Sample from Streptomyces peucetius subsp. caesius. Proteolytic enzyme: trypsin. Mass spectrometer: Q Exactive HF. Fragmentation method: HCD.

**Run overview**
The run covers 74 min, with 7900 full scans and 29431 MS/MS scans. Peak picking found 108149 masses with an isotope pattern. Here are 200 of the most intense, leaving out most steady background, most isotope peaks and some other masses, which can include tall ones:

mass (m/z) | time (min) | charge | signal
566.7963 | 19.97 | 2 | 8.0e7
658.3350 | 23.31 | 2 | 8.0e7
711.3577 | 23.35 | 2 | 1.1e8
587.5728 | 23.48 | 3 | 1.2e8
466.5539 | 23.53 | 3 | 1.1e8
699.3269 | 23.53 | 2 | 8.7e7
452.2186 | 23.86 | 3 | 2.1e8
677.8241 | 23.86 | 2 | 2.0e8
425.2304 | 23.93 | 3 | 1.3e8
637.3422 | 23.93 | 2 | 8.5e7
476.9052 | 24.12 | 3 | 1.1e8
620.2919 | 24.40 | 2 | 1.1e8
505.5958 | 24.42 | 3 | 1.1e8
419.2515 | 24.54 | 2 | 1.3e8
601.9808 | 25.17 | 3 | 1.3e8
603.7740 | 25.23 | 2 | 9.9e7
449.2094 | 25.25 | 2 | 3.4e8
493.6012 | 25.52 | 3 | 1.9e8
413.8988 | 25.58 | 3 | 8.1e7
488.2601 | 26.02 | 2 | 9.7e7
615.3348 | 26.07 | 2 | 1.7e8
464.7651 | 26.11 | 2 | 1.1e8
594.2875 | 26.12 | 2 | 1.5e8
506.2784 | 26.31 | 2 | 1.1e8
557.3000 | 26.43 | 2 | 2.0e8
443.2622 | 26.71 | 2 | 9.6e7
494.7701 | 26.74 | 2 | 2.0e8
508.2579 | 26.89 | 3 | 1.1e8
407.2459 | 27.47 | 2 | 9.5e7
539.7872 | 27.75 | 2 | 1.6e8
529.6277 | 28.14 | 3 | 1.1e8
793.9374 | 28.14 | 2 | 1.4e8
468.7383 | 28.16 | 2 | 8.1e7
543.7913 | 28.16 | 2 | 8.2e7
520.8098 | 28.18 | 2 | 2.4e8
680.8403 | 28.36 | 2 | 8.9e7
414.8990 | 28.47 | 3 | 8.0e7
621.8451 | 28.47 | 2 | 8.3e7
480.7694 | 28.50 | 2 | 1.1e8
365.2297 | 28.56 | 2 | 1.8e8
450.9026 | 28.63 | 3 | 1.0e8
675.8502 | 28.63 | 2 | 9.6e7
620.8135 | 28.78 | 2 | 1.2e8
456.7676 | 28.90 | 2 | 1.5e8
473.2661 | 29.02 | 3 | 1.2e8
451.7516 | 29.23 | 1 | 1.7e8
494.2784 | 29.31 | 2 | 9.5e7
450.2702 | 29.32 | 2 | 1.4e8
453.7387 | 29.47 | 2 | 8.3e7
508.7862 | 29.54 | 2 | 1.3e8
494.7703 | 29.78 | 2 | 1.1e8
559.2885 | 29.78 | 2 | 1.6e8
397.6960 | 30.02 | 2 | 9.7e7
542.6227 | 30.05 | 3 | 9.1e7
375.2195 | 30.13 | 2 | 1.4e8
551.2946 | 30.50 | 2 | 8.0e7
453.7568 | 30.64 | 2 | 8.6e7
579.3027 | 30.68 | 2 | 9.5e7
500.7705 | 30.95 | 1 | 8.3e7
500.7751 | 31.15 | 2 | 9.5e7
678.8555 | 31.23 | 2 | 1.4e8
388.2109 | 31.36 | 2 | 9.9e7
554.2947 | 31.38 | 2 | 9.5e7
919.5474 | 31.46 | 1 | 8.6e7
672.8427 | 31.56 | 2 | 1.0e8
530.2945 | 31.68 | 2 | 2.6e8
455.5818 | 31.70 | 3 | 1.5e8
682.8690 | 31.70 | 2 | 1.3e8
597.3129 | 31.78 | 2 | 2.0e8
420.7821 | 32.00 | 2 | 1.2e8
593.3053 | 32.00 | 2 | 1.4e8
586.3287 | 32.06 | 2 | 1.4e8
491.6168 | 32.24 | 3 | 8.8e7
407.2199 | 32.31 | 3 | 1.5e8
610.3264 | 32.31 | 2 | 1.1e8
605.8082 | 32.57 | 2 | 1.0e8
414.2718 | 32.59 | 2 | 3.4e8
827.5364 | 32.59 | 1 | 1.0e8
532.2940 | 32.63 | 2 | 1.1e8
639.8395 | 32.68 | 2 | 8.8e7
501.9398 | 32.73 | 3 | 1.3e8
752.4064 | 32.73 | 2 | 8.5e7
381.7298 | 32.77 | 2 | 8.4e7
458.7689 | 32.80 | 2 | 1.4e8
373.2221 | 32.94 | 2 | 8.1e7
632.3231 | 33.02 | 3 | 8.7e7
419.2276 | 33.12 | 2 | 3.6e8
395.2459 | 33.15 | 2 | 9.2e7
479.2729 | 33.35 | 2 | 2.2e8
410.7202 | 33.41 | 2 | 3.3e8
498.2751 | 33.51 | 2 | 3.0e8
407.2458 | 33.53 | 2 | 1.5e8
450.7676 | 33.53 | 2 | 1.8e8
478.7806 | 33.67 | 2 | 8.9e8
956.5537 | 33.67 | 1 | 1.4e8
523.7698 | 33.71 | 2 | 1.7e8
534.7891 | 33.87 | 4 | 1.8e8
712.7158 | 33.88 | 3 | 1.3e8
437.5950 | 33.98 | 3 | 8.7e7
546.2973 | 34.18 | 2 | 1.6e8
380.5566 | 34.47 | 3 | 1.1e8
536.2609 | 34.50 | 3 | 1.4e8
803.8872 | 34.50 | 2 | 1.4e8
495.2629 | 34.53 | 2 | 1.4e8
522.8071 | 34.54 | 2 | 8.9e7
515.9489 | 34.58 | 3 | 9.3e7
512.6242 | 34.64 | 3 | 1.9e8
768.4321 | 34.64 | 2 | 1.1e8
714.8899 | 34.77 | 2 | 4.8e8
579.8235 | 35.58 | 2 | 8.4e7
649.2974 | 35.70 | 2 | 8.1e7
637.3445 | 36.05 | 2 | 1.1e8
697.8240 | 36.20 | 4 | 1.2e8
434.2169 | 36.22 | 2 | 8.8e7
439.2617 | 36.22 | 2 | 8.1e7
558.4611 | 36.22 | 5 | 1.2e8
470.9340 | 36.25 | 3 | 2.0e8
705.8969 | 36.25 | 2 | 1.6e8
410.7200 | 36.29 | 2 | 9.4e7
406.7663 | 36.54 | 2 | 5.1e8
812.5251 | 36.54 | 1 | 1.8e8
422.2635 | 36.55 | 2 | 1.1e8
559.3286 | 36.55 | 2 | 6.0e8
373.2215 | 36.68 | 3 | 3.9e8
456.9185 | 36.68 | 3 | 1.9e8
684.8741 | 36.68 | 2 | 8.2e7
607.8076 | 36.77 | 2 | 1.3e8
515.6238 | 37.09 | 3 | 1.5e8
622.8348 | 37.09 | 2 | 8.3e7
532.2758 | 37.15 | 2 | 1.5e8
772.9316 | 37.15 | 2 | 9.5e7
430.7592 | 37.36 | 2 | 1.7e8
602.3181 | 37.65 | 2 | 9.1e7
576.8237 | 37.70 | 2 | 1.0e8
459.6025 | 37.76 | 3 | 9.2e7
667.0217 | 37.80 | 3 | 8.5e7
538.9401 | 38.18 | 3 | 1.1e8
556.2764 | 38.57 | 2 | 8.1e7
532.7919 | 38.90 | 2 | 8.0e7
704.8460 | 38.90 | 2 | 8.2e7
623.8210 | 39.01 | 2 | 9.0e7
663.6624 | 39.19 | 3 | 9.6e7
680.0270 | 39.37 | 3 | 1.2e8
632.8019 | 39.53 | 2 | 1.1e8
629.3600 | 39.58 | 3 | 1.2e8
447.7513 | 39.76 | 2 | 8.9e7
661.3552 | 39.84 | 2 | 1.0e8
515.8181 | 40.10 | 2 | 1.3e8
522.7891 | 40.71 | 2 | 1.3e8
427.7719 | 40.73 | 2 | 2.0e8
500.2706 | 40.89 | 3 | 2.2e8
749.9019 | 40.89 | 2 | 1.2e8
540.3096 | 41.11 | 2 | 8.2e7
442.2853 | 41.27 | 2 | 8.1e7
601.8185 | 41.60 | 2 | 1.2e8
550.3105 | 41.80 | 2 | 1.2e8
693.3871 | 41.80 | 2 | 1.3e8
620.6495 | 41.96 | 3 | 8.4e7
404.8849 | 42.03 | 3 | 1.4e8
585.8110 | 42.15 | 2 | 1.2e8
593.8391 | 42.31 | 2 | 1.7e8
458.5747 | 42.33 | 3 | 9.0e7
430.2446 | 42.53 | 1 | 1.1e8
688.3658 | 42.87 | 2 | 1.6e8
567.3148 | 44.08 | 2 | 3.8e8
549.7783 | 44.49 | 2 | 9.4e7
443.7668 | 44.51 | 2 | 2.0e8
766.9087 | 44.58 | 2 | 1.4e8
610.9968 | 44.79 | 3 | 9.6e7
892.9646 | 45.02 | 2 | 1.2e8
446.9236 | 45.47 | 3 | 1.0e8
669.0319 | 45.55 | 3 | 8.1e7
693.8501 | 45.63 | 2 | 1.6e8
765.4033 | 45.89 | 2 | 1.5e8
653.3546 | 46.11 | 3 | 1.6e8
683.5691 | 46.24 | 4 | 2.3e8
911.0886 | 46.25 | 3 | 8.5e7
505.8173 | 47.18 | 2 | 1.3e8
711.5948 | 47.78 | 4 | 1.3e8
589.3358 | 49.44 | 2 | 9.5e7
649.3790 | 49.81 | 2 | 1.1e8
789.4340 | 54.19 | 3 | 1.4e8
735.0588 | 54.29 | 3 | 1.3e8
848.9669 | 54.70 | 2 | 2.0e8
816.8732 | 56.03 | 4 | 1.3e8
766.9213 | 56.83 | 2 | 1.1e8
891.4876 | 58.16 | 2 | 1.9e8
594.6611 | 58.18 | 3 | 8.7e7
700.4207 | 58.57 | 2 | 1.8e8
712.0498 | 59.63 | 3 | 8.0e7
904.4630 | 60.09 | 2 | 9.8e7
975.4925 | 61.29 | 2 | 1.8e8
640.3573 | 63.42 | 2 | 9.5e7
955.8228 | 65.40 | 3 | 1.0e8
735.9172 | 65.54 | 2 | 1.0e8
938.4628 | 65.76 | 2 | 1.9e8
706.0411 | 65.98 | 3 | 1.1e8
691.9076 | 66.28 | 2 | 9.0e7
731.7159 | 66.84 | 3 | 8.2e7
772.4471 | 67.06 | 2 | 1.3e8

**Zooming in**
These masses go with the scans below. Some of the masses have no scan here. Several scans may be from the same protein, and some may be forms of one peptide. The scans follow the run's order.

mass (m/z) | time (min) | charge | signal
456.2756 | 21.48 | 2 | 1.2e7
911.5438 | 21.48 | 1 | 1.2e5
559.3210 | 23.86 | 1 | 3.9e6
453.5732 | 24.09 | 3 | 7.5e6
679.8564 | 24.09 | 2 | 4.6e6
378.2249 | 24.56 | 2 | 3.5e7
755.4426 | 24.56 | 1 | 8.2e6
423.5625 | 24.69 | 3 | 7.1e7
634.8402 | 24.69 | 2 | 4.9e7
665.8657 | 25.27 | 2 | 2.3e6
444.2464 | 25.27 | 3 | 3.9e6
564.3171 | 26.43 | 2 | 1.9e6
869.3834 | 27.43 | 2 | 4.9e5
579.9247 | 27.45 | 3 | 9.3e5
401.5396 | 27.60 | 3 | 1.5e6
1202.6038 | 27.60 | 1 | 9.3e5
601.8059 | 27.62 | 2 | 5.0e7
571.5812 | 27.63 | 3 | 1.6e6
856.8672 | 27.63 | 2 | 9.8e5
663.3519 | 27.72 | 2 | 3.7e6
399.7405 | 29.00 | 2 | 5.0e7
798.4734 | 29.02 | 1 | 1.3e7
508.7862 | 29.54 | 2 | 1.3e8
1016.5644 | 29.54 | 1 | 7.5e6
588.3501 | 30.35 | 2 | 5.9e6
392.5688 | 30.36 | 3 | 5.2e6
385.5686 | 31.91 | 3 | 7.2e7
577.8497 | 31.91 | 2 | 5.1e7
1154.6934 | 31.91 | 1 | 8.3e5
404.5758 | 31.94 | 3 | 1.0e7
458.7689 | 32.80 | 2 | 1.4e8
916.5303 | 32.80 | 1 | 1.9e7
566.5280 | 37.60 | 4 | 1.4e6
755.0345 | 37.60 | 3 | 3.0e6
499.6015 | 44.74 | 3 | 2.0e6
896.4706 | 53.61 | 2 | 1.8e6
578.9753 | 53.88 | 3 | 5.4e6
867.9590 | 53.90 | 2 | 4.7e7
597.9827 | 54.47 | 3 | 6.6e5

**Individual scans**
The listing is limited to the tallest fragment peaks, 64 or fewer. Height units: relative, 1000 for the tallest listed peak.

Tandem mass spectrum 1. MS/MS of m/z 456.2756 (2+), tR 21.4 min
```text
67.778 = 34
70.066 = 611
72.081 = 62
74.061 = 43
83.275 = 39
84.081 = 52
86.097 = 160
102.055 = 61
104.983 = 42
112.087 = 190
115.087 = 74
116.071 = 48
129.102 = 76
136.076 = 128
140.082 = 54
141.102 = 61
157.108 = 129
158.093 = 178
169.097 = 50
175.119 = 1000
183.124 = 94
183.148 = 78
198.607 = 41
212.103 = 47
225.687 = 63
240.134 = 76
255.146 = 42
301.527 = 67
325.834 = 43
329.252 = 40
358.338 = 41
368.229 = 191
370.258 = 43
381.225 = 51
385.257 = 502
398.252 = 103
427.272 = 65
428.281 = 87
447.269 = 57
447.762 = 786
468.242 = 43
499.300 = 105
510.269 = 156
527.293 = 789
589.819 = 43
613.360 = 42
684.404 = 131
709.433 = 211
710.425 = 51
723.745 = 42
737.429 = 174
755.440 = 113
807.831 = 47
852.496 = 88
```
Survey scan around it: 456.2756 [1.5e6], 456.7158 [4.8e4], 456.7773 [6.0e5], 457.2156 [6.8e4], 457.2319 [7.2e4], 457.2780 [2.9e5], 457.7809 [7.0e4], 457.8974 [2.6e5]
Explained peaks:
y1: 175.119
b5: 527.293
p-NH3++: 447.762
imm(P): 70.066
y3: 385.257
a7: 709.433
y3-NH3: 368.229
imm(R-NH3): 112.087
y1-NH3: 158.093
b7: 737.429
imm(L/I): 86.097
b5-NH3: 510.269
y6: 684.404
y1-H2O: 157.108
y7: 755.440
a5: 499.300
b4: 398.252
imm(V): 72.081
imm(E): 102.055
p-H2O++: 447.269
b4-NH3: 381.225
a4: 370.258
b5-H2O++: 255.146
Candidates:
* RAAVEPLR 0.99
Protein: Chaperonin GroEL (groL, A0ABY6IDB0)

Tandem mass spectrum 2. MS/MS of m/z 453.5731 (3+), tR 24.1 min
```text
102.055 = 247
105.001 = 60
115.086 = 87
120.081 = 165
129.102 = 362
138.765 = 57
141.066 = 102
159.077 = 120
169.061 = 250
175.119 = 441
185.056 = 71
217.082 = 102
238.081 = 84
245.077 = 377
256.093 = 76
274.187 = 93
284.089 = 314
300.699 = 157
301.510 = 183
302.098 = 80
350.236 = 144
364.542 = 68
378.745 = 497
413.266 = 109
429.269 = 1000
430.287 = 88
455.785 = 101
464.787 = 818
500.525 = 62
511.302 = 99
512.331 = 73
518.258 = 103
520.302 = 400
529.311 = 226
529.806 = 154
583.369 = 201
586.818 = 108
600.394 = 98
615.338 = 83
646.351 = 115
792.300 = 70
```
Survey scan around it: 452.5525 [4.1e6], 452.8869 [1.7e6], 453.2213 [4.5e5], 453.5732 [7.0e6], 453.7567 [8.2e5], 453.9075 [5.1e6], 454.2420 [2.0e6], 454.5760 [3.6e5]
Explained peaks:
y8++: 429.269
y9++: 464.787
y7++: 378.745
y1: 175.119
y10-H2O++: 520.302
int(DE): 245.077
b3-H2O: 284.089
b2-H2O: 169.061
a1: 102.055
y10++: 529.311
y5-NH3: 583.369
y5++: 300.699
y6++: 350.236
a2: 159.077
y3-NH3: 413.266
y11++: 586.818
int(DE-CO): 217.082
y9-H2O++: 455.785
y5: 600.394
y3: 430.287
y12++: 615.338
b3: 302.098
y4-NH3: 512.331
Candidates:
* EGDEATGVAVVRR 0.99
Protein: Chaperonin GroEL (groL, A0ABY6IDB0)

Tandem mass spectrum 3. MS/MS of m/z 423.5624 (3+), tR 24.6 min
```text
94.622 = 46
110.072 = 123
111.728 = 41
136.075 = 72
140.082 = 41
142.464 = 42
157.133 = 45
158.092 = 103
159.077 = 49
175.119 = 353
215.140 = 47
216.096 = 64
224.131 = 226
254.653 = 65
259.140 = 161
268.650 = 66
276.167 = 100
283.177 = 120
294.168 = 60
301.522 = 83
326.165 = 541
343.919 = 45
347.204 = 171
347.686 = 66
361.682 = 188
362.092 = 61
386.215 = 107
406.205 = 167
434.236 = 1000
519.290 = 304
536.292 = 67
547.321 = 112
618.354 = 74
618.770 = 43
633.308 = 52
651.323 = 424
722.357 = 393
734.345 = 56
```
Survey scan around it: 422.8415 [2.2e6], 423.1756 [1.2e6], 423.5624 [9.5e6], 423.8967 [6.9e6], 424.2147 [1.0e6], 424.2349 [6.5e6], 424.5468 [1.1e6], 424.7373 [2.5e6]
Explained peaks:
y4: 434.236
b5++: 326.165
b5: 651.323
b6: 722.357
y1: 175.119
b6++: 361.682
y3: 347.204
y2-NH3: 259.140
imm(H): 110.072
y5: 547.321
y1-NH3: 158.092
y2: 276.167
y6: 618.354
b4: 536.292
b4++: 268.650
b2: 294.168
b5-H2O: 633.308
int(SA): 159.077
Candidates:
* HRLEDAISATR 0.99
Protein: Chaperonin GroEL (groL, A0ABY6IDB0)

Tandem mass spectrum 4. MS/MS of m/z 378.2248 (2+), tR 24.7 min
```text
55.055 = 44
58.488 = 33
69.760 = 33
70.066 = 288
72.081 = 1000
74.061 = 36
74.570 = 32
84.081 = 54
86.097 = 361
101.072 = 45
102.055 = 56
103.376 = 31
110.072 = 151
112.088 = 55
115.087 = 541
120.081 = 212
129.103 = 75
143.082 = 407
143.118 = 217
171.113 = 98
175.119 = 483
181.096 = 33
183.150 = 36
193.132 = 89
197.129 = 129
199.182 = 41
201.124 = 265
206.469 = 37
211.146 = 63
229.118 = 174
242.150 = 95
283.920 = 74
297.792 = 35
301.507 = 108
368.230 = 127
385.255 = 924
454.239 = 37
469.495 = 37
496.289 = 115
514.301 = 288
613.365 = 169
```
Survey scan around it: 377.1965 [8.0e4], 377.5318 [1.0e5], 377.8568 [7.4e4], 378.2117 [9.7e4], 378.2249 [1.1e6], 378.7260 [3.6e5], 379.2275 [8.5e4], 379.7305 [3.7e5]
Relative to scan 1, the neutral mass is about 156.10 Da lighter. Shared peaks include that scan's y1 and y3. Moved by the same mass: scan 1's b4 to 242.150 (b3 here).
Explained peaks:
imm(V): 72.081
y3: 385.255
a2: 115.087
y1: 175.119
b2: 143.082
imm(L/I): 86.097
y4: 514.301
imm(P): 70.066
int(VE-CO): 201.124
int(AV-CO): 143.118
int(VE): 229.118
y5: 613.365
y3-NH3: 368.230
y4-H2O: 496.289
int(AV): 171.113
b3: 242.150
int(PL): 211.146
imm(E): 102.055
imm(R-NH3): 112.088
int(PL-CO): 183.150
Candidates:
* AAVEPLR 0.90
Protein: Chaperonin GroEL (groL, A0ABY6IDB0)

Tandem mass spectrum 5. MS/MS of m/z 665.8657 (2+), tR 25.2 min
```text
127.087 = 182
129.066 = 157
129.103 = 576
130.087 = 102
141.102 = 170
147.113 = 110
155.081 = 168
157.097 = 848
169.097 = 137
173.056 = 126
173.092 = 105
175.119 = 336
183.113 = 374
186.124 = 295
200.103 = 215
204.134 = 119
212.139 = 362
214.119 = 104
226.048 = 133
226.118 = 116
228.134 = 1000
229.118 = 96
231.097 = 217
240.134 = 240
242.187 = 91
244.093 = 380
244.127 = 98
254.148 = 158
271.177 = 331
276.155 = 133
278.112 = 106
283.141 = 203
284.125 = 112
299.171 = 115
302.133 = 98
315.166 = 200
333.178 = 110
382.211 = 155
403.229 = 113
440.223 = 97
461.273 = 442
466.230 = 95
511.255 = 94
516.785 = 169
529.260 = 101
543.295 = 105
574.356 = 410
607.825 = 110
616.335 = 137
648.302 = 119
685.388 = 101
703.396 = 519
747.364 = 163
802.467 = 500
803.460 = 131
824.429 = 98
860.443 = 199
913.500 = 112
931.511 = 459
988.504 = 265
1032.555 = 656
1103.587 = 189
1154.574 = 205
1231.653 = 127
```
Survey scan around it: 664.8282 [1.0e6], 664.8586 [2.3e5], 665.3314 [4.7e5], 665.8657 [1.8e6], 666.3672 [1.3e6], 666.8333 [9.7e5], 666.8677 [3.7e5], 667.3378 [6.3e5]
Explained peaks:
b3: 228.134
b2: 157.097
y8: 1032.555
a2: 129.103
y5: 703.396
y6: 802.467
y7: 931.511
y3: 461.273
y4: 574.356
a4: 271.177
int(TE): 231.097
int(GAA): 200.103
y2-H2O: 315.166
y9: 1103.587
y8++: 516.785
int(AT-H2O): 155.081
int(GA): 129.066
b5-H2O: 382.211
y11++: 616.335
y11: 1231.653
int(AAT-H2O): 226.118
b4: 299.171
y7-H2O: 913.500
int(ATE-H2O): 284.125
y1: 147.113
y2: 333.178
y11-NH3++: 607.825
int(AT): 173.092
y9-H2O++: 543.295
y1-NH3: 130.087
b6: 529.260
y5-H2O: 685.388
int(ATE): 302.133
int(AAT): 244.127
int(EV): 229.118
b6-H2O: 511.255
int(LK): 242.187
Candidates:
* VGAATEVELKE[Carbamidomethyl]K 0.55
* VGAATEVELK[Carbamidomethyl]EK 0.15
Protein: Chaperonin GroEL (groL, A0ABY6IDB0), if the peptide is right

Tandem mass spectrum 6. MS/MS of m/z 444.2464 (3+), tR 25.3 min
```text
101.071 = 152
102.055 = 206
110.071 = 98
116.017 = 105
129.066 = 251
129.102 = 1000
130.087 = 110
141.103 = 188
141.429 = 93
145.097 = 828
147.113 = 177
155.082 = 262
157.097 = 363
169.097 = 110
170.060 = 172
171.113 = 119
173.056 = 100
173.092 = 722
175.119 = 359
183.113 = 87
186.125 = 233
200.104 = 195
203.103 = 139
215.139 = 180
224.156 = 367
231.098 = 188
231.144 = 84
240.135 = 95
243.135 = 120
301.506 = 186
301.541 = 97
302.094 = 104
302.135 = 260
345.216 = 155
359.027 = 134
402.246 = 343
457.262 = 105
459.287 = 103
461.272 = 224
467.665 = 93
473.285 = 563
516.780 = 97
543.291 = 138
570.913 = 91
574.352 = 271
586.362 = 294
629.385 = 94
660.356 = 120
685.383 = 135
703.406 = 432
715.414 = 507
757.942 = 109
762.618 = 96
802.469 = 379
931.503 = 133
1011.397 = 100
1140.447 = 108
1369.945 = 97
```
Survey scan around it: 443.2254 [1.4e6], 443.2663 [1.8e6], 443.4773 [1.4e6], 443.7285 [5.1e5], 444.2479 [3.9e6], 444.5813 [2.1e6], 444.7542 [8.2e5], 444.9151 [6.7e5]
Explained peaks:
a2: 129.102
y5: 703.406
y6: 802.469
b2: 157.097
y4: 574.352
int(ATE): 302.135
y3: 461.272
imm(E): 102.055
int(GAA): 200.104
y1: 147.113
y9-H2O++: 543.291
y5-H2O: 685.383
y7: 931.503
y1-NH3: 130.087
y7-H2O++: 457.262
y8++: 516.780
y3++: 231.144
Candidates:
* VGAATEVELK[Carbamidomethyl]EK 0.65
* VGAATEVELKE[Carbamidomethyl]K 0.10
Protein: Chaperonin GroEL (groL, A0ABY6IDB0), if the peptide is right

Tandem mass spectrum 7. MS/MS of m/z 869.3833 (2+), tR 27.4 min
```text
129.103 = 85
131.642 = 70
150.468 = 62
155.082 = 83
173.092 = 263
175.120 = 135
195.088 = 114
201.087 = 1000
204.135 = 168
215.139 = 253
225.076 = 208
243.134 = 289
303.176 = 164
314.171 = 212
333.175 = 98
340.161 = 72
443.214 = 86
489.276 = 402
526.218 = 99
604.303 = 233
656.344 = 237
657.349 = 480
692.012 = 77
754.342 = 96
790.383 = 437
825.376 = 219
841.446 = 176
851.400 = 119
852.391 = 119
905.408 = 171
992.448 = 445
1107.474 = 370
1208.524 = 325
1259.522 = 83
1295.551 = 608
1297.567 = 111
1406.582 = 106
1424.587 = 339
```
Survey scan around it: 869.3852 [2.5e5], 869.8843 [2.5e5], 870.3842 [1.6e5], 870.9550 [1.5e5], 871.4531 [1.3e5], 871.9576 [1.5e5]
Explained peaks:
b2: 201.087
y10: 1295.551
y7: 992.448
y5: 790.383
y3: 489.276
y8: 1107.474
y11: 1424.587
y9: 1208.524
int(EI): 243.134
a2: 173.092
int(EI-CO): 215.139
y4: 604.303
b3: 314.171
y6: 905.408
y1: 204.135
y11-H2O: 1406.582
y2: 333.175
b4: 443.214
Candidates:
* AEIESTDSDWDREK[Carbamidomethyl] 0.55
* AEIESTDSDWDRE[Carbamidomethyl]K 0.20
Protein: Chaperonin GroEL (groL, A0ABY6IDB0), if the peptide is right

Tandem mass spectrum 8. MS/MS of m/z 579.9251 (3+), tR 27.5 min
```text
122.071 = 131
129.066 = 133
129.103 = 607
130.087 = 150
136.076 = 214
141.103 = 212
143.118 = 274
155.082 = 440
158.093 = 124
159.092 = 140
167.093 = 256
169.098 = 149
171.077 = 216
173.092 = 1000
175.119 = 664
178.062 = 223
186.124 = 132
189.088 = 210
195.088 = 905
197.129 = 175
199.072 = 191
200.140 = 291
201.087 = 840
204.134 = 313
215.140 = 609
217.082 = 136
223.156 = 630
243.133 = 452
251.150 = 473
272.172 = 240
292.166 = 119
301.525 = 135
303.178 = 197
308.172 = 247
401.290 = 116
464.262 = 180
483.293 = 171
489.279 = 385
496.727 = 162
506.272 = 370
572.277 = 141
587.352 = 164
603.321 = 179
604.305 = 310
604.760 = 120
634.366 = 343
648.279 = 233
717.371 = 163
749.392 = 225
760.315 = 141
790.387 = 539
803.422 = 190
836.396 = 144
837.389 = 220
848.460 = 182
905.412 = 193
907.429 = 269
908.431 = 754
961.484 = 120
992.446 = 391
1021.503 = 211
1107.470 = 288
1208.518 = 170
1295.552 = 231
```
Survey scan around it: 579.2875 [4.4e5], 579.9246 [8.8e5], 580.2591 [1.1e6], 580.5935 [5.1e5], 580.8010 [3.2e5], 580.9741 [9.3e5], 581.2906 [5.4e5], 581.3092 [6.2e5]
Explained peaks:
a2: 173.092
b2: 201.087
y1-H2O: 129.103
y5: 790.387
y7: 992.446
y3: 489.279
y4: 604.305
y8: 1107.470
y2++: 167.093
y10++: 648.279
y10: 1295.552
y6: 905.412
y9: 1208.518
y7++: 496.727
y1-NH3: 130.087
imm(W): 159.092
y9++: 604.760
Candidates:
* AEIESTDSDWDRE[Carbamidomethyl]K 0.45
* AEIESTDSDWDREK[Carbamidomethyl] 0.25
Protein: Chaperonin GroEL (groL, A0ABY6IDB0), if the peptide is right

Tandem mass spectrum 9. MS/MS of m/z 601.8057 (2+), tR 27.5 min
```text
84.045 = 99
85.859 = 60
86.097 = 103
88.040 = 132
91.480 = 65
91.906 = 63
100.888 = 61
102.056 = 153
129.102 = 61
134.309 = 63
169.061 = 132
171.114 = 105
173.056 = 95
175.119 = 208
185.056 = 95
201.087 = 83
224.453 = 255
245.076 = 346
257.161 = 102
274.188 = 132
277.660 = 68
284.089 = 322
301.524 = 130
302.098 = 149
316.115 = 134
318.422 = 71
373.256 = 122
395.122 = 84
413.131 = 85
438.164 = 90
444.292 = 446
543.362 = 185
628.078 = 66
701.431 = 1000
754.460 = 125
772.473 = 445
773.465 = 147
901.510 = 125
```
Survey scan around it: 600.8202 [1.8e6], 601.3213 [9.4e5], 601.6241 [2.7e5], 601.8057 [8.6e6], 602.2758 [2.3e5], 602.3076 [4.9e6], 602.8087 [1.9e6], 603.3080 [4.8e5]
Against scan 2, this peptide measures about 156.10 Da lighter. Recurring here: that scan's b3 and y1. Shifted by that mass: that scan's y3 to 274.188 (y2 here), y5 to 444.292 (y4 here).
Explained peaks:
y7: 701.431
y4: 444.292
y8: 772.473
int(DE): 245.076
b3-H2O: 284.089
y1: 175.119
y5: 543.362
a1: 102.056
b3: 302.098
int(DEA): 316.115
imm(D): 88.040
y2: 274.188
b2-H2O: 169.061
y8-H2O: 754.460
y9: 901.510
y3: 373.256
int(VA): 171.114
y2-NH3: 257.161
imm(E-H2O): 84.045
int(GD): 173.056
b4-H2O: 413.131
int(EA): 201.087
Candidates:
* EGDEATGVAVVR 0.99
Protein: Chaperonin GroEL (groL, A0ABY6IDB0)

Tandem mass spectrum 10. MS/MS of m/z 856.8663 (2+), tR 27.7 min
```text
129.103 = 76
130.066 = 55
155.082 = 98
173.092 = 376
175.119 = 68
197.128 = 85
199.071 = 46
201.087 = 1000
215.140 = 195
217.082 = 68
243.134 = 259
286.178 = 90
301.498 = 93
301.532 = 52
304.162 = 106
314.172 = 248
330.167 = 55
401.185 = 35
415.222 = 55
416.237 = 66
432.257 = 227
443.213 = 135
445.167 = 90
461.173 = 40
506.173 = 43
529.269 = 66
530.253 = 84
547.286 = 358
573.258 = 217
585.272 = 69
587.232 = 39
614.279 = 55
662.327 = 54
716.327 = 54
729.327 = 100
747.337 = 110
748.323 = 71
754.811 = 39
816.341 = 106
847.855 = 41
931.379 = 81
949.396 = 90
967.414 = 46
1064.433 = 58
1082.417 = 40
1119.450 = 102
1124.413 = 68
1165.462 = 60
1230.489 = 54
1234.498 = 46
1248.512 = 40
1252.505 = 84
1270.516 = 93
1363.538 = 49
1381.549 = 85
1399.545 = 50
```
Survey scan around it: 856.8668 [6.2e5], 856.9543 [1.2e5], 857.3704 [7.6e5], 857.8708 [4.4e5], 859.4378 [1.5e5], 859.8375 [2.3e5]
Explained peaks:
b2: 201.087
a2: 173.092
y4: 547.286
int(EI): 243.134
b3: 314.172
y3: 432.257
int(EI-CO): 215.140
b4: 443.213
y5-H2O: 747.337
y10: 1270.516
y7-H2O: 949.396
a3: 286.178
y11-H2O: 1381.549
y10-H2O: 1252.505
b5: 530.253
y1-H2O: 129.103
y5-NH3: 748.323
int(ES): 217.082
y4-H2O: 529.269
y9-H2O: 1165.462
y8-H2O: 1064.433
int(IES): 330.167
a4: 415.222
y11: 1399.545
y7: 967.414
int(ES-H2O): 199.071
p-H2O++: 847.855
Candidates:
* AEIESTDSDW[Dioxidation]DREK 0.85
Protein: Chaperonin GroEL (groL, A0ABY6IDB0)

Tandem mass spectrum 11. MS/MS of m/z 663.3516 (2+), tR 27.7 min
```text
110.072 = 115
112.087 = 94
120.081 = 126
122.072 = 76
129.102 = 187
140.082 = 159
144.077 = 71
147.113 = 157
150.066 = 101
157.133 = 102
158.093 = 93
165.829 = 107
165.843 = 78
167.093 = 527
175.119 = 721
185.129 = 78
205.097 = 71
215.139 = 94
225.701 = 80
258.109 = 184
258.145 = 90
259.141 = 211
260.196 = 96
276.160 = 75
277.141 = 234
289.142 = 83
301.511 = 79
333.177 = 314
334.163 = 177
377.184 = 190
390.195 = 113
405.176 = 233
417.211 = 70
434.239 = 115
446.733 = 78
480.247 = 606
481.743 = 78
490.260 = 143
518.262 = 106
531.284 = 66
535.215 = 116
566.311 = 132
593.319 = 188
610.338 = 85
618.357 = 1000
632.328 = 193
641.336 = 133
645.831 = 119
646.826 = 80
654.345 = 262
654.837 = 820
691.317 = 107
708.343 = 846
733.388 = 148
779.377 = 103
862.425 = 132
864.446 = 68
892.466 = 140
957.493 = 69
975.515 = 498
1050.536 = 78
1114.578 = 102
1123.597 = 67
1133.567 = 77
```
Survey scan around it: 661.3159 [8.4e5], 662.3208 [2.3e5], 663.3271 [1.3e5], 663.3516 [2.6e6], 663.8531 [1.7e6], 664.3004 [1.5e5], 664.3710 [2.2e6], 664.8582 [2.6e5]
Against scan 3, the neutral mass is about 57.02 Da heavier. Shared peaks include that scan's y1, y4 and y6. Moved by the same mass, divided by the ion's charge: scan 3's b4 to 593.319, b5 to 708.343, b6 to 779.377, b6++ to 390.195.
Explained peaks:
y6: 618.357
b5: 708.343
p-NH3++: 654.837
y1: 175.119
a1: 167.093
y9: 975.515
b2-H2O: 333.177
p-H2O++: 654.345
y2-NH3: 259.141
b4: 593.319
b2-NH3: 334.163
y7: 733.388
b8++: 490.260
b7: 892.466
y8: 862.425
y10++: 566.311
imm(H): 110.072
y4: 434.239
b6++: 390.195
b5-NH3: 691.317
b6: 779.377
int(AI-CO): 157.133
y10-NH3: 1114.578
imm(R-NH3): 112.087
y1-NH3: 158.093
int(AI): 185.129
b7++: 446.733
b8-NH3++: 481.743
b9: 1050.536
b10-H2O: 1133.567
y4-NH3: 417.211
y9-H2O: 957.493
Candidates:
* [Carbamidomethyl]-HRLEDAISATR 0.65
* H[Carbamidomethyl]RLEDAISATR 0.20
Protein: Chaperonin GroEL (groL, A0ABY6IDB0)

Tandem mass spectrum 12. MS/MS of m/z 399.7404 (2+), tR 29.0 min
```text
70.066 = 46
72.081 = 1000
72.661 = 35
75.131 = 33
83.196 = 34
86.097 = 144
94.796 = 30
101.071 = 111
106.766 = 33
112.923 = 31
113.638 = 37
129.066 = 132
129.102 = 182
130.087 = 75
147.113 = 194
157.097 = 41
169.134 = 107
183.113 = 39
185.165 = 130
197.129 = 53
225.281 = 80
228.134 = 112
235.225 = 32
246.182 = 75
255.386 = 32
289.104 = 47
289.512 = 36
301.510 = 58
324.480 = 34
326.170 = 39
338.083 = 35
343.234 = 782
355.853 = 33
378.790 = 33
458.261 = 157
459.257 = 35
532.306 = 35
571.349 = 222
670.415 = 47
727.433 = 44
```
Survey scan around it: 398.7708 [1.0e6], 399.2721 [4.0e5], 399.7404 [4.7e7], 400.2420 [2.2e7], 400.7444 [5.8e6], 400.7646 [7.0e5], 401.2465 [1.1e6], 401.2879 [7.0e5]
Explained peaks:
imm(V): 72.081
y3: 343.234
y5: 571.349
y1: 147.113
y1-H2O: 129.102
y4: 458.261
imm(L/I): 86.097
b2: 129.066
b3: 228.134
a2: 101.071
int(PV-CO): 169.134
y1-NH3: 130.087
y2: 246.182
int(PV): 197.129
y6: 670.415
imm(P): 70.066
y7: 727.433
int(GV): 157.097
int(IDP): 326.170
Candidates:
* AGVIDPVK 0.99
Protein: Chaperonin GroEL (groL, A0ABY6IDB0)

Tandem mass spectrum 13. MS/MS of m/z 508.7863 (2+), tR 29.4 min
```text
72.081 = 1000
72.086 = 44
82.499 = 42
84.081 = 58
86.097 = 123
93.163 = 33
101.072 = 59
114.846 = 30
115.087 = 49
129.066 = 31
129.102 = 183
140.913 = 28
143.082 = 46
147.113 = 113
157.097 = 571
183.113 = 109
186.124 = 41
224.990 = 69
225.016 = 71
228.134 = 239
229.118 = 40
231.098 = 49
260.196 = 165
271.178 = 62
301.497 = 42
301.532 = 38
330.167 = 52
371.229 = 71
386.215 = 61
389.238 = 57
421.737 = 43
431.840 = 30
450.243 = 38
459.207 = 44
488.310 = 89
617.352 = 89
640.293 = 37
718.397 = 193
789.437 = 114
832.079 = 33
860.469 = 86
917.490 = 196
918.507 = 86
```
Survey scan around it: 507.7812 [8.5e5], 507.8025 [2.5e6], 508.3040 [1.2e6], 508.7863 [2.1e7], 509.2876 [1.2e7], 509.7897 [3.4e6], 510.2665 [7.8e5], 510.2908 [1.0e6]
Explained peaks:
imm(V): 72.081
b2: 157.097
b3: 228.134
y9: 917.490
y6: 718.397
a2: 129.102
y2: 260.196
imm(L/I): 86.097
y7: 789.437
y1: 147.113
y5: 617.352
y4: 488.310
y8: 860.469
y3-H2O: 371.229
y7-H2O++: 386.215
int(GA-CO): 101.072
imm(K-NH3): 84.081
y3: 389.238
int(TEV): 330.167
int(AA-CO): 115.087
int(TE): 231.098
int(AA): 143.082
int(TEVE): 459.207
y8-H2O++: 421.737
int(EV): 229.118
y9-H2O++: 450.243
int(GA): 129.066
Candidates:
* VGAATEVELK 0.99
Protein: Chaperonin GroEL (groL, A0ABY6IDB0)

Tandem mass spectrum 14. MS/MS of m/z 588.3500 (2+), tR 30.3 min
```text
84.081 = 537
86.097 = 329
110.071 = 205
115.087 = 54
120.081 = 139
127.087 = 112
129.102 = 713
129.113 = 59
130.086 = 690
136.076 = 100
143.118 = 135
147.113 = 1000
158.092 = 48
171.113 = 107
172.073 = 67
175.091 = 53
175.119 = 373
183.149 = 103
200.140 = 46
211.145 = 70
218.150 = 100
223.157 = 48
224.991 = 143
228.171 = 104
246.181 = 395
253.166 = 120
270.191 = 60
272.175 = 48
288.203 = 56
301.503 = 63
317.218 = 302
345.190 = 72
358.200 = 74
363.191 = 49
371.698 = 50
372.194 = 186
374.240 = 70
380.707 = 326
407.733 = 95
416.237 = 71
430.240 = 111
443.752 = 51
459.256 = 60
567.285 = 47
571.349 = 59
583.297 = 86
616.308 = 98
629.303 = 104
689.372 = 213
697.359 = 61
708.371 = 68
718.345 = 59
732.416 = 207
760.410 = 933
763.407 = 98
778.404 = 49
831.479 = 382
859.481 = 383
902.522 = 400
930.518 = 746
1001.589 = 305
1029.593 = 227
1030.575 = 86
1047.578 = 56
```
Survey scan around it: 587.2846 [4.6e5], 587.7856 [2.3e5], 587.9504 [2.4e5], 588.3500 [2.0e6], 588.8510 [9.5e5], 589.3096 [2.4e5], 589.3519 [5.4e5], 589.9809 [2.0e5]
Explained peaks:
y1: 147.113
b7: 760.410
b9: 930.518
y1-H2O: 129.102
y1-NH3: 130.086
imm(K-NH3): 84.081
a9: 902.522
y2: 246.181
b8: 859.481
y8-H2O: 831.479
imm(L/I): 86.097
b7++: 380.707
a10: 1001.589
y3: 317.218
b10: 1029.593
b6: 689.372
a7: 732.416
b7-NH3++: 372.194
imm(F): 120.081
int(AV-CO): 143.118
b2-NH3: 253.166
b8++: 430.240
int(AV): 171.113
y2-H2O: 228.171
b6++: 345.190
y8-H2O++: 416.237
b2: 270.191
imm(R): 129.113
b7-H2O++: 371.698
Candidates:
* IRGTFNAVAVK 0.99
Protein: Chaperonin GroEL (groL, A0ABY6IDB0)

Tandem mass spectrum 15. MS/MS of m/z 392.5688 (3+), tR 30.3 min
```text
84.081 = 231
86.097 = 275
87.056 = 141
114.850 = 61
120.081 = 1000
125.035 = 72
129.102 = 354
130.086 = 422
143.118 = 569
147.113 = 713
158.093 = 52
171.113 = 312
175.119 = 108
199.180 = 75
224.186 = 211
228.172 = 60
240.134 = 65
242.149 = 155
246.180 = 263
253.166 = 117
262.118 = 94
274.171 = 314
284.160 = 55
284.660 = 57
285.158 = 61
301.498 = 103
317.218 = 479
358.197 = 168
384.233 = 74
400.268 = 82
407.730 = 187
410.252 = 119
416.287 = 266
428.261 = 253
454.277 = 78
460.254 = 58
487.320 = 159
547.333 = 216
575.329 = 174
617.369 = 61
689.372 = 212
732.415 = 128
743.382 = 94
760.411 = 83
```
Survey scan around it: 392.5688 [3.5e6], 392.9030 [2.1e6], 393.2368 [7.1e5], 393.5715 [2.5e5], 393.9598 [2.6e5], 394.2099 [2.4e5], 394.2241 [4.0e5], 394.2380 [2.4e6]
Same neutral mass as scan 14, at another charge and at about the same time. Recurring here: scan 14's b6, b7, y1, y2 and y3.
Explained peaks:
imm(F): 120.081
y1: 147.113
int(AV-CO): 143.118
y3: 317.218
y1-NH3: 130.086
y1-H2O: 129.102
int(AV): 171.113
imm(L/I): 86.097
y4: 416.287
y2: 246.180
b4: 428.261
imm(K-NH3): 84.081
a5: 547.333
b6: 689.372
b5: 575.329
y5: 487.320
int(AVA): 242.149
imm(N): 87.056
a7: 732.415
b4-H2O: 410.252
b2-NH3: 253.166
int(FN): 262.118
b7-NH3: 743.382
b7: 760.411
a4: 400.268
int(NAV): 285.158
y2-H2O: 228.172
Candidates:
* IRGTFNAVAVK 0.99
Protein: Chaperonin GroEL (groL, A0ABY6IDB0)

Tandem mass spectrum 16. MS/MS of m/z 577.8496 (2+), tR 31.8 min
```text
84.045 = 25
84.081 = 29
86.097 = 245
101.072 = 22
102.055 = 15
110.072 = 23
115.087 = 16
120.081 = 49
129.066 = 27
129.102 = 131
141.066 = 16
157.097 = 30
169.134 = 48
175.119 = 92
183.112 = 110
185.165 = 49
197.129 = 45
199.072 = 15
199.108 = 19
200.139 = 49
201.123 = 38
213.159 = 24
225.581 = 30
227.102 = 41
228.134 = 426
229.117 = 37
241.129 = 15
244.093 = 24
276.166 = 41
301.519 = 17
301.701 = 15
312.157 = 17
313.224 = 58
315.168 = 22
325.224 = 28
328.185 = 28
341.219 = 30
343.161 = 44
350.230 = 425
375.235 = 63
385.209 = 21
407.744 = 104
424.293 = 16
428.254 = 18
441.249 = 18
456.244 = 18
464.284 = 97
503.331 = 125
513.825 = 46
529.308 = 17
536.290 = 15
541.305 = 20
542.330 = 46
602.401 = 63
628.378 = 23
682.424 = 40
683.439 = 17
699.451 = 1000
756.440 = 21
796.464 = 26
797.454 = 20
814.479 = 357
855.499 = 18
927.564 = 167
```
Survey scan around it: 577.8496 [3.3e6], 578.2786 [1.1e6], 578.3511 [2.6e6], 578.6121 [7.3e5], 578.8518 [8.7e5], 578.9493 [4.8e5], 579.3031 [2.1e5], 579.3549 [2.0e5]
Against scan 12, this peptide measures about 356.22 Da heavier. Recurring here: scan 12's b2 and b3. Shifted by that mass: scan 12's y1 to 503.331 (y4 here), y2 to 602.401 (y5 here), y3 to 699.451 (y6 here), y4 to 814.479 (y7 here), y5 to 927.564 (y8 here).
Explained peaks:
y6: 699.451
b3: 228.134
y6++: 350.230
y7: 814.479
imm(L/I): 86.097
y8: 927.564
int(GV-CO): 129.102
y4: 503.331
int(VT-H2O): 183.112
y7++: 407.744
y8++: 464.284
y1: 175.119
y5: 602.401
y3: 375.235
a4: 313.224
int(VI-CO): 185.165
a3: 200.139
int(PV-CO): 169.134
y9++: 513.825
y10++: 542.330
int(PV): 197.129
y2: 276.166
y6-NH3: 682.424
int(VT): 201.123
int(ID): 229.117
b4: 341.219
int(GV): 157.097
imm(K-NH3): 84.081
int(VID): 328.185
int(PVK): 325.224
b2: 129.066
y7-H2O: 796.464
int(VI): 213.159
a2: 101.072
int(GVID): 385.209
y7-NH3: 797.454
b5: 456.244
a5: 428.254
int(DPV): 312.157
int(PVKV): 424.293
y5++: 301.701
Candidates:
* AGVIDPVKVTR 0.99
Protein: Chaperonin GroEL (groL, A0ABY6IDB0)

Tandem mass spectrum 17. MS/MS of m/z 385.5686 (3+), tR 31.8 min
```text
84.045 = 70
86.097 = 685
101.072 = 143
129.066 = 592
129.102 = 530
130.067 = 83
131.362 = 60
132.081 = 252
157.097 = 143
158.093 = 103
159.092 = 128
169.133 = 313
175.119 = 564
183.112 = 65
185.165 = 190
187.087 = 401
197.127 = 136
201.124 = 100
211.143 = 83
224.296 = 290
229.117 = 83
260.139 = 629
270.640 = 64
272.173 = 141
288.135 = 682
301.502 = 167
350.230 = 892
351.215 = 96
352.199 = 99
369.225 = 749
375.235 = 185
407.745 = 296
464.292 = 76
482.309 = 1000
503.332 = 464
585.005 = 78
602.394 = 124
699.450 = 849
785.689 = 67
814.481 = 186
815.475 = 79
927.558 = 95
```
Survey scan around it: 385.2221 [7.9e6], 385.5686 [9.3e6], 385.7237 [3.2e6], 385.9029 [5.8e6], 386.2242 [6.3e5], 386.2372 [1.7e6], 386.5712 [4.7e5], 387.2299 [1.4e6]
The same neutral mass as scan 16, at another charge and at about the same time. Shared peaks include that scan's y4, y5, y6, y6++, y7, y7++, y8 and y8++.
Explained peaks:
y6++: 350.230
y6: 699.450
imm(L/I): 86.097
b2: 129.066
y1: 175.119
int(GV-CO): 129.102
y4: 503.332
int(PV-CO): 169.133
y7++: 407.745
y7: 814.481
y3: 375.235
a2: 101.072
int(GV): 157.097
int(PV): 197.127
y5: 602.394
y1-NH3: 158.093
int(VT): 201.124
y8: 927.558
int(ID): 229.117
y8++: 464.292
int(VT-H2O): 183.112
Candidates:
* AGVIDPVKVTR 0.99
Protein: Chaperonin GroEL (groL, A0ABY6IDB0)

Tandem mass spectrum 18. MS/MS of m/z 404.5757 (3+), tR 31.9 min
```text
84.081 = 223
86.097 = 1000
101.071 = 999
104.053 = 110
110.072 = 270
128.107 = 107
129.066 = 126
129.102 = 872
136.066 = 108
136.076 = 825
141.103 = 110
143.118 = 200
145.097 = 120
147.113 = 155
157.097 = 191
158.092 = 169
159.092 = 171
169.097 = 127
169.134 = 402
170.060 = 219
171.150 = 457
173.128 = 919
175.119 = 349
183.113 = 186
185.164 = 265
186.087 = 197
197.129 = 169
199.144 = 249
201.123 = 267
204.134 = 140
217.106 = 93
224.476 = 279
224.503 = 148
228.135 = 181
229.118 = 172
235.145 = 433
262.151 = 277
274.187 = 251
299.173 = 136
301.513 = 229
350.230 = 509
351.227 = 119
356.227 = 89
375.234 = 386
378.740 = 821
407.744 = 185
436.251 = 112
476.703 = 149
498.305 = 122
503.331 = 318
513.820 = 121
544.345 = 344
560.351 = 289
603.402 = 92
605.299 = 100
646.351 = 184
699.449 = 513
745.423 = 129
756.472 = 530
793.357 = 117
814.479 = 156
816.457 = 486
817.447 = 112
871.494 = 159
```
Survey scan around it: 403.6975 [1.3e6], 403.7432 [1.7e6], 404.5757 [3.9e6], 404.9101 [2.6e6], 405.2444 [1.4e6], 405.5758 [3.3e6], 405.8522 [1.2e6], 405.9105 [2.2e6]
Against scan 16, this peptide measures about 57.02 Da heavier. The peaks in common include that scan's y1, y3, y4, y6, y6++, y7, y7++ and y9++. Shifted by that mass: scan 16's b2 to 186.087.
Explained peaks:
imm(L/I): 86.097
a1: 101.071
y6: 699.449
y6++: 350.230
y3: 375.234
y1: 175.119
y4: 503.331
imm(K-NH3): 84.081
b2: 186.087
y7++: 407.744
a2: 158.092
y7: 814.479
b1: 129.066
y9++: 513.820
Candidates:
* [Carbamidomethyl]-AGVIDPVKVTR 0.50
* AGVIDPVK[Carbamidomethyl]VTR 0.20
Protein: Chaperonin GroEL (groL, A0ABY6IDB0), if the peptide is right

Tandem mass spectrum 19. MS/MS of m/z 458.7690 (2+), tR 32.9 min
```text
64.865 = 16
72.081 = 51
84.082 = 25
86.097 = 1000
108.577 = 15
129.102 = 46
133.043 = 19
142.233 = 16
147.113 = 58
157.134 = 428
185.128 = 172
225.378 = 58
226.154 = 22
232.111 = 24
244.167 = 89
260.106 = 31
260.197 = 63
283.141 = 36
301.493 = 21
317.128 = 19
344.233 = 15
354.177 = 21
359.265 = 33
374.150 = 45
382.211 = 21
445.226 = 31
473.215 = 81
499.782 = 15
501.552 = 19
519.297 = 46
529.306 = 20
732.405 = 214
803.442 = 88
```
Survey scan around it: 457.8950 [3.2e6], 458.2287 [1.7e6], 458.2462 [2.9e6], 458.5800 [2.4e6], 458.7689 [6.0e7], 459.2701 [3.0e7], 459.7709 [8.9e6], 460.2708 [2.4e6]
Explained peaks:
imm(L/I): 86.097
a2: 157.134
y7: 732.405
b2: 185.128
y8: 803.442
y2: 260.197
y1: 147.113
imm(V): 72.081
y1-H2O: 129.102
y4: 519.297
int(GGVC[Carbamidomethyl]): 374.150
y3: 359.265
int(VC[Carbamidomethyl]): 260.106
imm(K-NH3): 84.082
int(VC[Carbamidomethyl]-CO): 232.111
imm(C(cam)): 133.043
int(GVC[Carbamidomethyl]): 317.128
Candidates:
* LAGGVC[Carbamidomethyl]VIK 0.99
Protein: Chaperonin GroEL (groL, A0ABY6IDB0)

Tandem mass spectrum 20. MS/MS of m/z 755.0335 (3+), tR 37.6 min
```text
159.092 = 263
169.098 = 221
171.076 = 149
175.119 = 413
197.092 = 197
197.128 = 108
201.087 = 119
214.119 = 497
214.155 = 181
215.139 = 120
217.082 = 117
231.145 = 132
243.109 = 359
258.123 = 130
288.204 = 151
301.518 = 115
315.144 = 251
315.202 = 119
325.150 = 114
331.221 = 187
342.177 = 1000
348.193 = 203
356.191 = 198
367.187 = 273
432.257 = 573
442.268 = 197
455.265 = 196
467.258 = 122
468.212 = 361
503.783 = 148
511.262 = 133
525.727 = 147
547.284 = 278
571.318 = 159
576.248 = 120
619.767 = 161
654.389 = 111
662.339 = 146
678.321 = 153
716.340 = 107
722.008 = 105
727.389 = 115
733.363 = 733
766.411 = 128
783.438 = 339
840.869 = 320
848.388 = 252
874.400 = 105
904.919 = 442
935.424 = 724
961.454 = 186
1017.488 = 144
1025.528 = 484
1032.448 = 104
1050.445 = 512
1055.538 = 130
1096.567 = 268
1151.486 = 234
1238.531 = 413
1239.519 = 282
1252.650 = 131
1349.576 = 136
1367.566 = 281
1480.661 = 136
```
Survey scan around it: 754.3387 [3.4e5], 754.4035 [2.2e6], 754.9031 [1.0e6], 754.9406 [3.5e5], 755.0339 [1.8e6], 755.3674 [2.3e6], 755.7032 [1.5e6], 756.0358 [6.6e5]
Explained peaks:
b3: 342.177
y5: 733.363
y7: 935.424
y3: 432.257
y8: 1050.445
b2: 214.119
y15++: 904.919
y10: 1238.531
y7++: 468.212
int(NQ): 243.109
b7: 783.438
y14++: 840.869
y11: 1367.566
y4: 547.284
y5++: 367.187
imm(W): 159.092
y6: 848.388
y9: 1151.486
int(NQI): 356.191
b2-NH3: 197.092
int(IKAE): 442.268
b4: 455.265
y16++: 961.454
y10++: 619.767
y8++: 525.727
y12: 1480.661
y11-H2O: 1349.576
b7-NH3: 766.411
y9++: 576.248
int(AE): 201.087
int(ES): 217.082
b3-NH3: 325.150
b6: 654.389
y5-NH3: 716.340
y18+++: 722.008
y8-H2O: 1032.448
Candidates:
* VNQIKAEIESTDSDWDREK 0.99
Protein: Chaperonin GroEL (groL, A0ABY6IDB0)

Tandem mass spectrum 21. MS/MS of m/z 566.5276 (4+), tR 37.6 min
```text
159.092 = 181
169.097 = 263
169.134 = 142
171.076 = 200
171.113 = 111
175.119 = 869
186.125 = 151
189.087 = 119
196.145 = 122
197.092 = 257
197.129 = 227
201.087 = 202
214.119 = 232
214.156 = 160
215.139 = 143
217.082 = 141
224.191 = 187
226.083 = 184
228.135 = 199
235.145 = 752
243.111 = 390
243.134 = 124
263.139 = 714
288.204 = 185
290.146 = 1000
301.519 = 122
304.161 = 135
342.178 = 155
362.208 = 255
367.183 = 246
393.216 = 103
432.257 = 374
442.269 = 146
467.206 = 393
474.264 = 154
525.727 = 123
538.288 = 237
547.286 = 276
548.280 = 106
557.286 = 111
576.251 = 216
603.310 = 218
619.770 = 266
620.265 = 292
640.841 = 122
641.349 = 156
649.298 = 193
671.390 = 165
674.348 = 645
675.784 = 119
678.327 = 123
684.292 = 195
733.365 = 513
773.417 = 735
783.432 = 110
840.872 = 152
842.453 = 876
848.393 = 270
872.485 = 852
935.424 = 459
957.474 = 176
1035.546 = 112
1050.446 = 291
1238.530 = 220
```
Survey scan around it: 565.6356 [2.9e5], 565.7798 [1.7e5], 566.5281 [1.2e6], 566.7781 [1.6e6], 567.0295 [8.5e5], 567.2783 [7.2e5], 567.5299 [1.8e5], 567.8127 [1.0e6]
The same neutral mass as scan 20, in a different charge state and at about the same time. The peaks in common include that scan's y6, y7, y8, y8++, y9++, y10, y10++ and y14++.
Explained peaks:
y5: 733.365
y7: 935.424
y3: 432.257
y8: 1050.446
y4: 547.286
y6: 848.393
y10++: 619.770
b2-NH3: 197.092
y5++: 367.183
b2: 214.119
y10: 1238.530
y9++: 576.251
y11++: 684.292
imm(W): 159.092
b3: 342.178
y14++: 840.872
a2: 186.125
int(IKAE): 442.269
y8++: 525.727
y11-NH3++: 675.784
b7: 783.432
Candidates:
* VNQIKAEIESTDSDWDREK 0.99
Protein: Chaperonin GroEL (groL, A0ABY6IDB0)

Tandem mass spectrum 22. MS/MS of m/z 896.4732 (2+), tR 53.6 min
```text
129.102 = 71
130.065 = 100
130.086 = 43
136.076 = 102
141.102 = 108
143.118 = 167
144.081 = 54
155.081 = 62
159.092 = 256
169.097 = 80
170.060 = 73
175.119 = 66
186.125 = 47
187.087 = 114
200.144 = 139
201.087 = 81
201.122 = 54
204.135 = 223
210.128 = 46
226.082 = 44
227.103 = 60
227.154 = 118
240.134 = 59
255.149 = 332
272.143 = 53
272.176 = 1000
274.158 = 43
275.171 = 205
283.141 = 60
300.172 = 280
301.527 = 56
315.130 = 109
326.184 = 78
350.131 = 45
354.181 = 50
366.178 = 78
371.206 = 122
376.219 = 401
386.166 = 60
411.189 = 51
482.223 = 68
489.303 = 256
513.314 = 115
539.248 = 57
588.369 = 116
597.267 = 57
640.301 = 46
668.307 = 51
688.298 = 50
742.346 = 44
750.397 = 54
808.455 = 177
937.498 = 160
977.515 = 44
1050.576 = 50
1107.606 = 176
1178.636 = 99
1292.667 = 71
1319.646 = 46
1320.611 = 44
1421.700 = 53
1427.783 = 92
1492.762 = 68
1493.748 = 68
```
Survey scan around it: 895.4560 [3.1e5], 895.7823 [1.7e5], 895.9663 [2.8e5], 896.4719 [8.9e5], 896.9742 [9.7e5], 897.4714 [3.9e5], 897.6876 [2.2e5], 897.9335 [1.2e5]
Explained peaks: none
Candidates: no peptide assigned

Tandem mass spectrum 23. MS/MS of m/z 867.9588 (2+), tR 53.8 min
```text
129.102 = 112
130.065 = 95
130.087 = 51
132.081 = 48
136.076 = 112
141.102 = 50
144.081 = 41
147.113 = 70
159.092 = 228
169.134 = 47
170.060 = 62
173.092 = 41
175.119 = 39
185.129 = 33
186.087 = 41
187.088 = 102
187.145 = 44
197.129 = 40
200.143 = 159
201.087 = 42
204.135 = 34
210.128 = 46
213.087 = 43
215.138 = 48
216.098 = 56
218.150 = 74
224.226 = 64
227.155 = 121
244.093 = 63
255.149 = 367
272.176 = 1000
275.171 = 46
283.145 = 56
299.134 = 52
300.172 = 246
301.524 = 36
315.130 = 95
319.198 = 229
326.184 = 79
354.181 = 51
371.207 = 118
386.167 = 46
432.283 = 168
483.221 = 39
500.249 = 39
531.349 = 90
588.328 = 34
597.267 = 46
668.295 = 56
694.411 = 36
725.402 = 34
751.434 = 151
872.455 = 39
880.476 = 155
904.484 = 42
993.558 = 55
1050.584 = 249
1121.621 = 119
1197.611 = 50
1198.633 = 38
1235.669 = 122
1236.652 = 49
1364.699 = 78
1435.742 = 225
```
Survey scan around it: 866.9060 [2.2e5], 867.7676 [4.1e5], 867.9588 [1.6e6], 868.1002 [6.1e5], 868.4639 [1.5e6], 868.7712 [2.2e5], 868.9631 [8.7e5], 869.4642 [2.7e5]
Explained peaks:
a2: 272.176
y10: 1050.584
b2: 300.172
y3: 319.198
imm(W): 159.092
y14: 1435.742
y4: 432.283
y8: 880.476
y7: 751.434
y12: 1235.669
y11: 1121.621
b3: 371.207
y1-H2O: 129.102
imm(Y): 136.076
int(AEN): 315.130
y5: 531.349
y13: 1364.699
y2: 218.150
y1: 147.113
int(EN): 244.093
int(EN-CO): 216.098
y9: 993.558
y1-NH3: 130.087
int(IT): 215.138
b5-NH3: 597.267
int(AENA): 386.167
int(IT-CO): 187.145
int(AE): 201.087
int(TA): 173.092
int(NA): 186.087
int(IT-H2O): 197.129
b4: 500.249
y6: 694.411
int(IA): 185.129
Candidates:
* WIAENAGLEGYVITAK 0.99
Protein: Chaperonin GroEL (groL, A0ABY6IDB0)

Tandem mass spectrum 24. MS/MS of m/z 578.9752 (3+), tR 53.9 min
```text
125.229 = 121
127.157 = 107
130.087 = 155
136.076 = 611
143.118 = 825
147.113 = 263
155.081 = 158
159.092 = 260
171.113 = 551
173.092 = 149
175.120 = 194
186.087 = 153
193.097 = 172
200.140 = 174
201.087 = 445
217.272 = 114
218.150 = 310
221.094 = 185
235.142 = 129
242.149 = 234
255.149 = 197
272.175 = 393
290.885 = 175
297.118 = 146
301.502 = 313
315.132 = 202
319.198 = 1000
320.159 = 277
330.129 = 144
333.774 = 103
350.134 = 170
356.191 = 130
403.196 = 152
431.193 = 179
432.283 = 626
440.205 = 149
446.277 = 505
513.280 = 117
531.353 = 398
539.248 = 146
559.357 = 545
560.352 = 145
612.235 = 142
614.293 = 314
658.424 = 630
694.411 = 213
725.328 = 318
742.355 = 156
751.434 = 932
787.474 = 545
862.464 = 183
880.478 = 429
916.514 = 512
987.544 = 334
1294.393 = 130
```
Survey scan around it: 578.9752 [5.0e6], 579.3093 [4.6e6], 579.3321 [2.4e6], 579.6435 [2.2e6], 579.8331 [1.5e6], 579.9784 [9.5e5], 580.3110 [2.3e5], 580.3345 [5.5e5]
The same neutral mass as scan 23, at another charge and at about the same time. The peaks in common include scan 23's y1, y2, y3, y4, y5, y6, y7 and y8.
Explained peaks:
y3: 319.198
y7: 751.434
y4: 432.283
imm(Y): 136.076
int(AE): 201.087
y8: 880.478
y5: 531.353
a2: 272.175
b7-NH3: 725.328
b5: 614.293
y2: 218.150
int(GYV): 320.159
y1: 147.113
imm(W): 159.092
y6: 694.411
int(AEN): 315.132
int(GY): 221.094
y8-H2O: 862.464
y2-H2O: 200.140
int(GY-CO): 193.097
int(EGY): 350.134
int(TA-H2O): 155.081
b7: 742.355
y1-NH3: 130.087
int(NA): 186.087
int(TA): 173.092
int(AEN-H2O): 297.118
int(NAGL): 356.191
Candidates:
* WIAENAGLEGYVITAK 0.99
Protein: Chaperonin GroEL (groL, A0ABY6IDB0)
Probable co-eluting peptide: GLAEEVISIAR, charge 2, m/z 579.33; its peaks: b2 171.113, y1 175.120, b3 242.149, y5 559.357, y6 658.424, y8 916.514, y9 987.544

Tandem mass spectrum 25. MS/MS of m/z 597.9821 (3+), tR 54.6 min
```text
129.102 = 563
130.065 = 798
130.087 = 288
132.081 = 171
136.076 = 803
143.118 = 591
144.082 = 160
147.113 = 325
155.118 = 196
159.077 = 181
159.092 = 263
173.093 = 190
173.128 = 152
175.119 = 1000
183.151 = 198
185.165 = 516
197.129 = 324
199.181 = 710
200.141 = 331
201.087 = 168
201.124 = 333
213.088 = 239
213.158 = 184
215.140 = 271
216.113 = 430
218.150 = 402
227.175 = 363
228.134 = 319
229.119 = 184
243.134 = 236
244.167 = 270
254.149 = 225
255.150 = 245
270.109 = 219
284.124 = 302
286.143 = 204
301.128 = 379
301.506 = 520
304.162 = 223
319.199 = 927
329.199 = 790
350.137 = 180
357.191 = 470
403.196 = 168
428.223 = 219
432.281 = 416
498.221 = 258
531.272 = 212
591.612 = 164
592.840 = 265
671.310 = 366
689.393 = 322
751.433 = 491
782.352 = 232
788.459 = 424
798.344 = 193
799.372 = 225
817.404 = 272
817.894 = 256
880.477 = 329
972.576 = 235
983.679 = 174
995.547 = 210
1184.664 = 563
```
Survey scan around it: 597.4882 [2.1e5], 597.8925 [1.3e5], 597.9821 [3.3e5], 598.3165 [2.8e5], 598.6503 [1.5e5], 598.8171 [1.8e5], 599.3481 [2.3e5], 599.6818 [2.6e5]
Compared with scan 24, the neutral mass is about 57.02 Da heavier. The peaks in common include scan 24's y1, y2, y3, y4, y7 and y8. Shifted by that mass: that scan's b5 to 671.310, b7 to 799.372.
Explained peaks:
y3: 319.199
imm(Y): 136.076
a2: 329.199
y1-H2O: 129.102
y7: 751.433
b2: 357.191
a1: 216.113
y4: 432.281
y2: 218.150
b5: 671.310
y2-NH3: 201.124
y8: 880.477
y1: 147.113
y1-NH3: 130.087
imm(W): 159.092
b7-NH3: 782.352
b7: 799.372
Candidates:
* [Carbamidomethyl]-WIAENAGLEGYVITAK 0.75
Protein: Chaperonin GroEL (groL, A0ABY6IDB0), if the peptide is right

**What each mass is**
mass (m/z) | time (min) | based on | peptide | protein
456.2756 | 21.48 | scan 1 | RAAVEPLR | groL
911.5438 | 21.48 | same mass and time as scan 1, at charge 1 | RAAVEPLR | groL
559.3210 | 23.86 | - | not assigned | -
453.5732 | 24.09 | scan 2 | EGDEATGVAVVRR | groL
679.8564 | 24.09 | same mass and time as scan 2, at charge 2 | EGDEATGVAVVRR | groL
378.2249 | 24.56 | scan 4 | AAVEPLR | groL
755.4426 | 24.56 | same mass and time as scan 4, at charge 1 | AAVEPLR | groL
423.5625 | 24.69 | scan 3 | HRLEDAISATR | groL
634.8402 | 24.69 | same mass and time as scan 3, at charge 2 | HRLEDAISATR | groL
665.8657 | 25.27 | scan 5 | VGAATEVELKE[Carbamidomethyl]K (uncertain) | groL, if the peptide is right
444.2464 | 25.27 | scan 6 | VGAATEVELK[Carbamidomethyl]EK (uncertain) | groL, if the peptide is right
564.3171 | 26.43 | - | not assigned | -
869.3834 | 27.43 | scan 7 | AEIESTDSDWDREK[Carbamidomethyl] (uncertain) | groL, if the peptide is right
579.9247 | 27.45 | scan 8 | AEIESTDSDWDRE[Carbamidomethyl]K (only a guess) | groL, if the peptide is right
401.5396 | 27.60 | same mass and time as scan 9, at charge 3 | EGDEATGVAVVR | groL
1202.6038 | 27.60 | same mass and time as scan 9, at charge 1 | EGDEATGVAVVR | groL
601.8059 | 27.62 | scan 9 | EGDEATGVAVVR | groL
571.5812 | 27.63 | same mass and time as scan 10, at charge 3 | AEIESTDSDW[Dioxidation]DREK | groL
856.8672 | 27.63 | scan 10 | AEIESTDSDW[Dioxidation]DREK | groL
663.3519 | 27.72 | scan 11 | [Carbamidomethyl]-HRLEDAISATR (site uncertain) | groL
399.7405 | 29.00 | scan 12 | AGVIDPVK | groL
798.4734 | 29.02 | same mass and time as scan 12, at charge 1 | AGVIDPVK | groL
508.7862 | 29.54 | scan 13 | VGAATEVELK | groL
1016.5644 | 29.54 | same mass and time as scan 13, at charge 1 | VGAATEVELK | groL
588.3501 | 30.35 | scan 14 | IRGTFNAVAVK | groL
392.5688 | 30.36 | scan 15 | IRGTFNAVAVK | groL
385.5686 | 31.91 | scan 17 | AGVIDPVKVTR | groL
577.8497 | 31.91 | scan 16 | AGVIDPVKVTR | groL
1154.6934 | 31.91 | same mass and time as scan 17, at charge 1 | AGVIDPVKVTR | groL
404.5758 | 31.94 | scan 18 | [Carbamidomethyl]-AGVIDPVKVTR (uncertain) | groL, if the peptide is right
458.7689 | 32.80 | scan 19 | LAGGVC[Carbamidomethyl]VIK | groL
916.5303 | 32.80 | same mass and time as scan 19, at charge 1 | LAGGVC[Carbamidomethyl]VIK | groL
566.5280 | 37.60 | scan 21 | VNQIKAEIESTDSDWDREK | groL
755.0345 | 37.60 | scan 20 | VNQIKAEIESTDSDWDREK | groL
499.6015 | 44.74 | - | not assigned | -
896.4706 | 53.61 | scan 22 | not assigned | -
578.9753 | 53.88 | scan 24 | WIAENAGLEGYVITAK | groL
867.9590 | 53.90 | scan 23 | WIAENAGLEGYVITAK | groL
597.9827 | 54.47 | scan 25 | [Carbamidomethyl]-WIAENAGLEGYVITAK (uncertain) | groL, if the peptide is right

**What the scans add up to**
- Scans 1, 2, 3, 4, 9, 10, 11, 12, 13, 14, 15, 16, 17, 19, 20, 21, 23 and 24: 13 peptides of Chaperonin GroEL (groL, A0ABY6IDB0). These scans cover residues 267-277, 346-364, 372-390, 394-404, 433-468 and 491-501 of its 542 residues. Scans 5, 6, 7, 8, 18 and 25 may belong here too.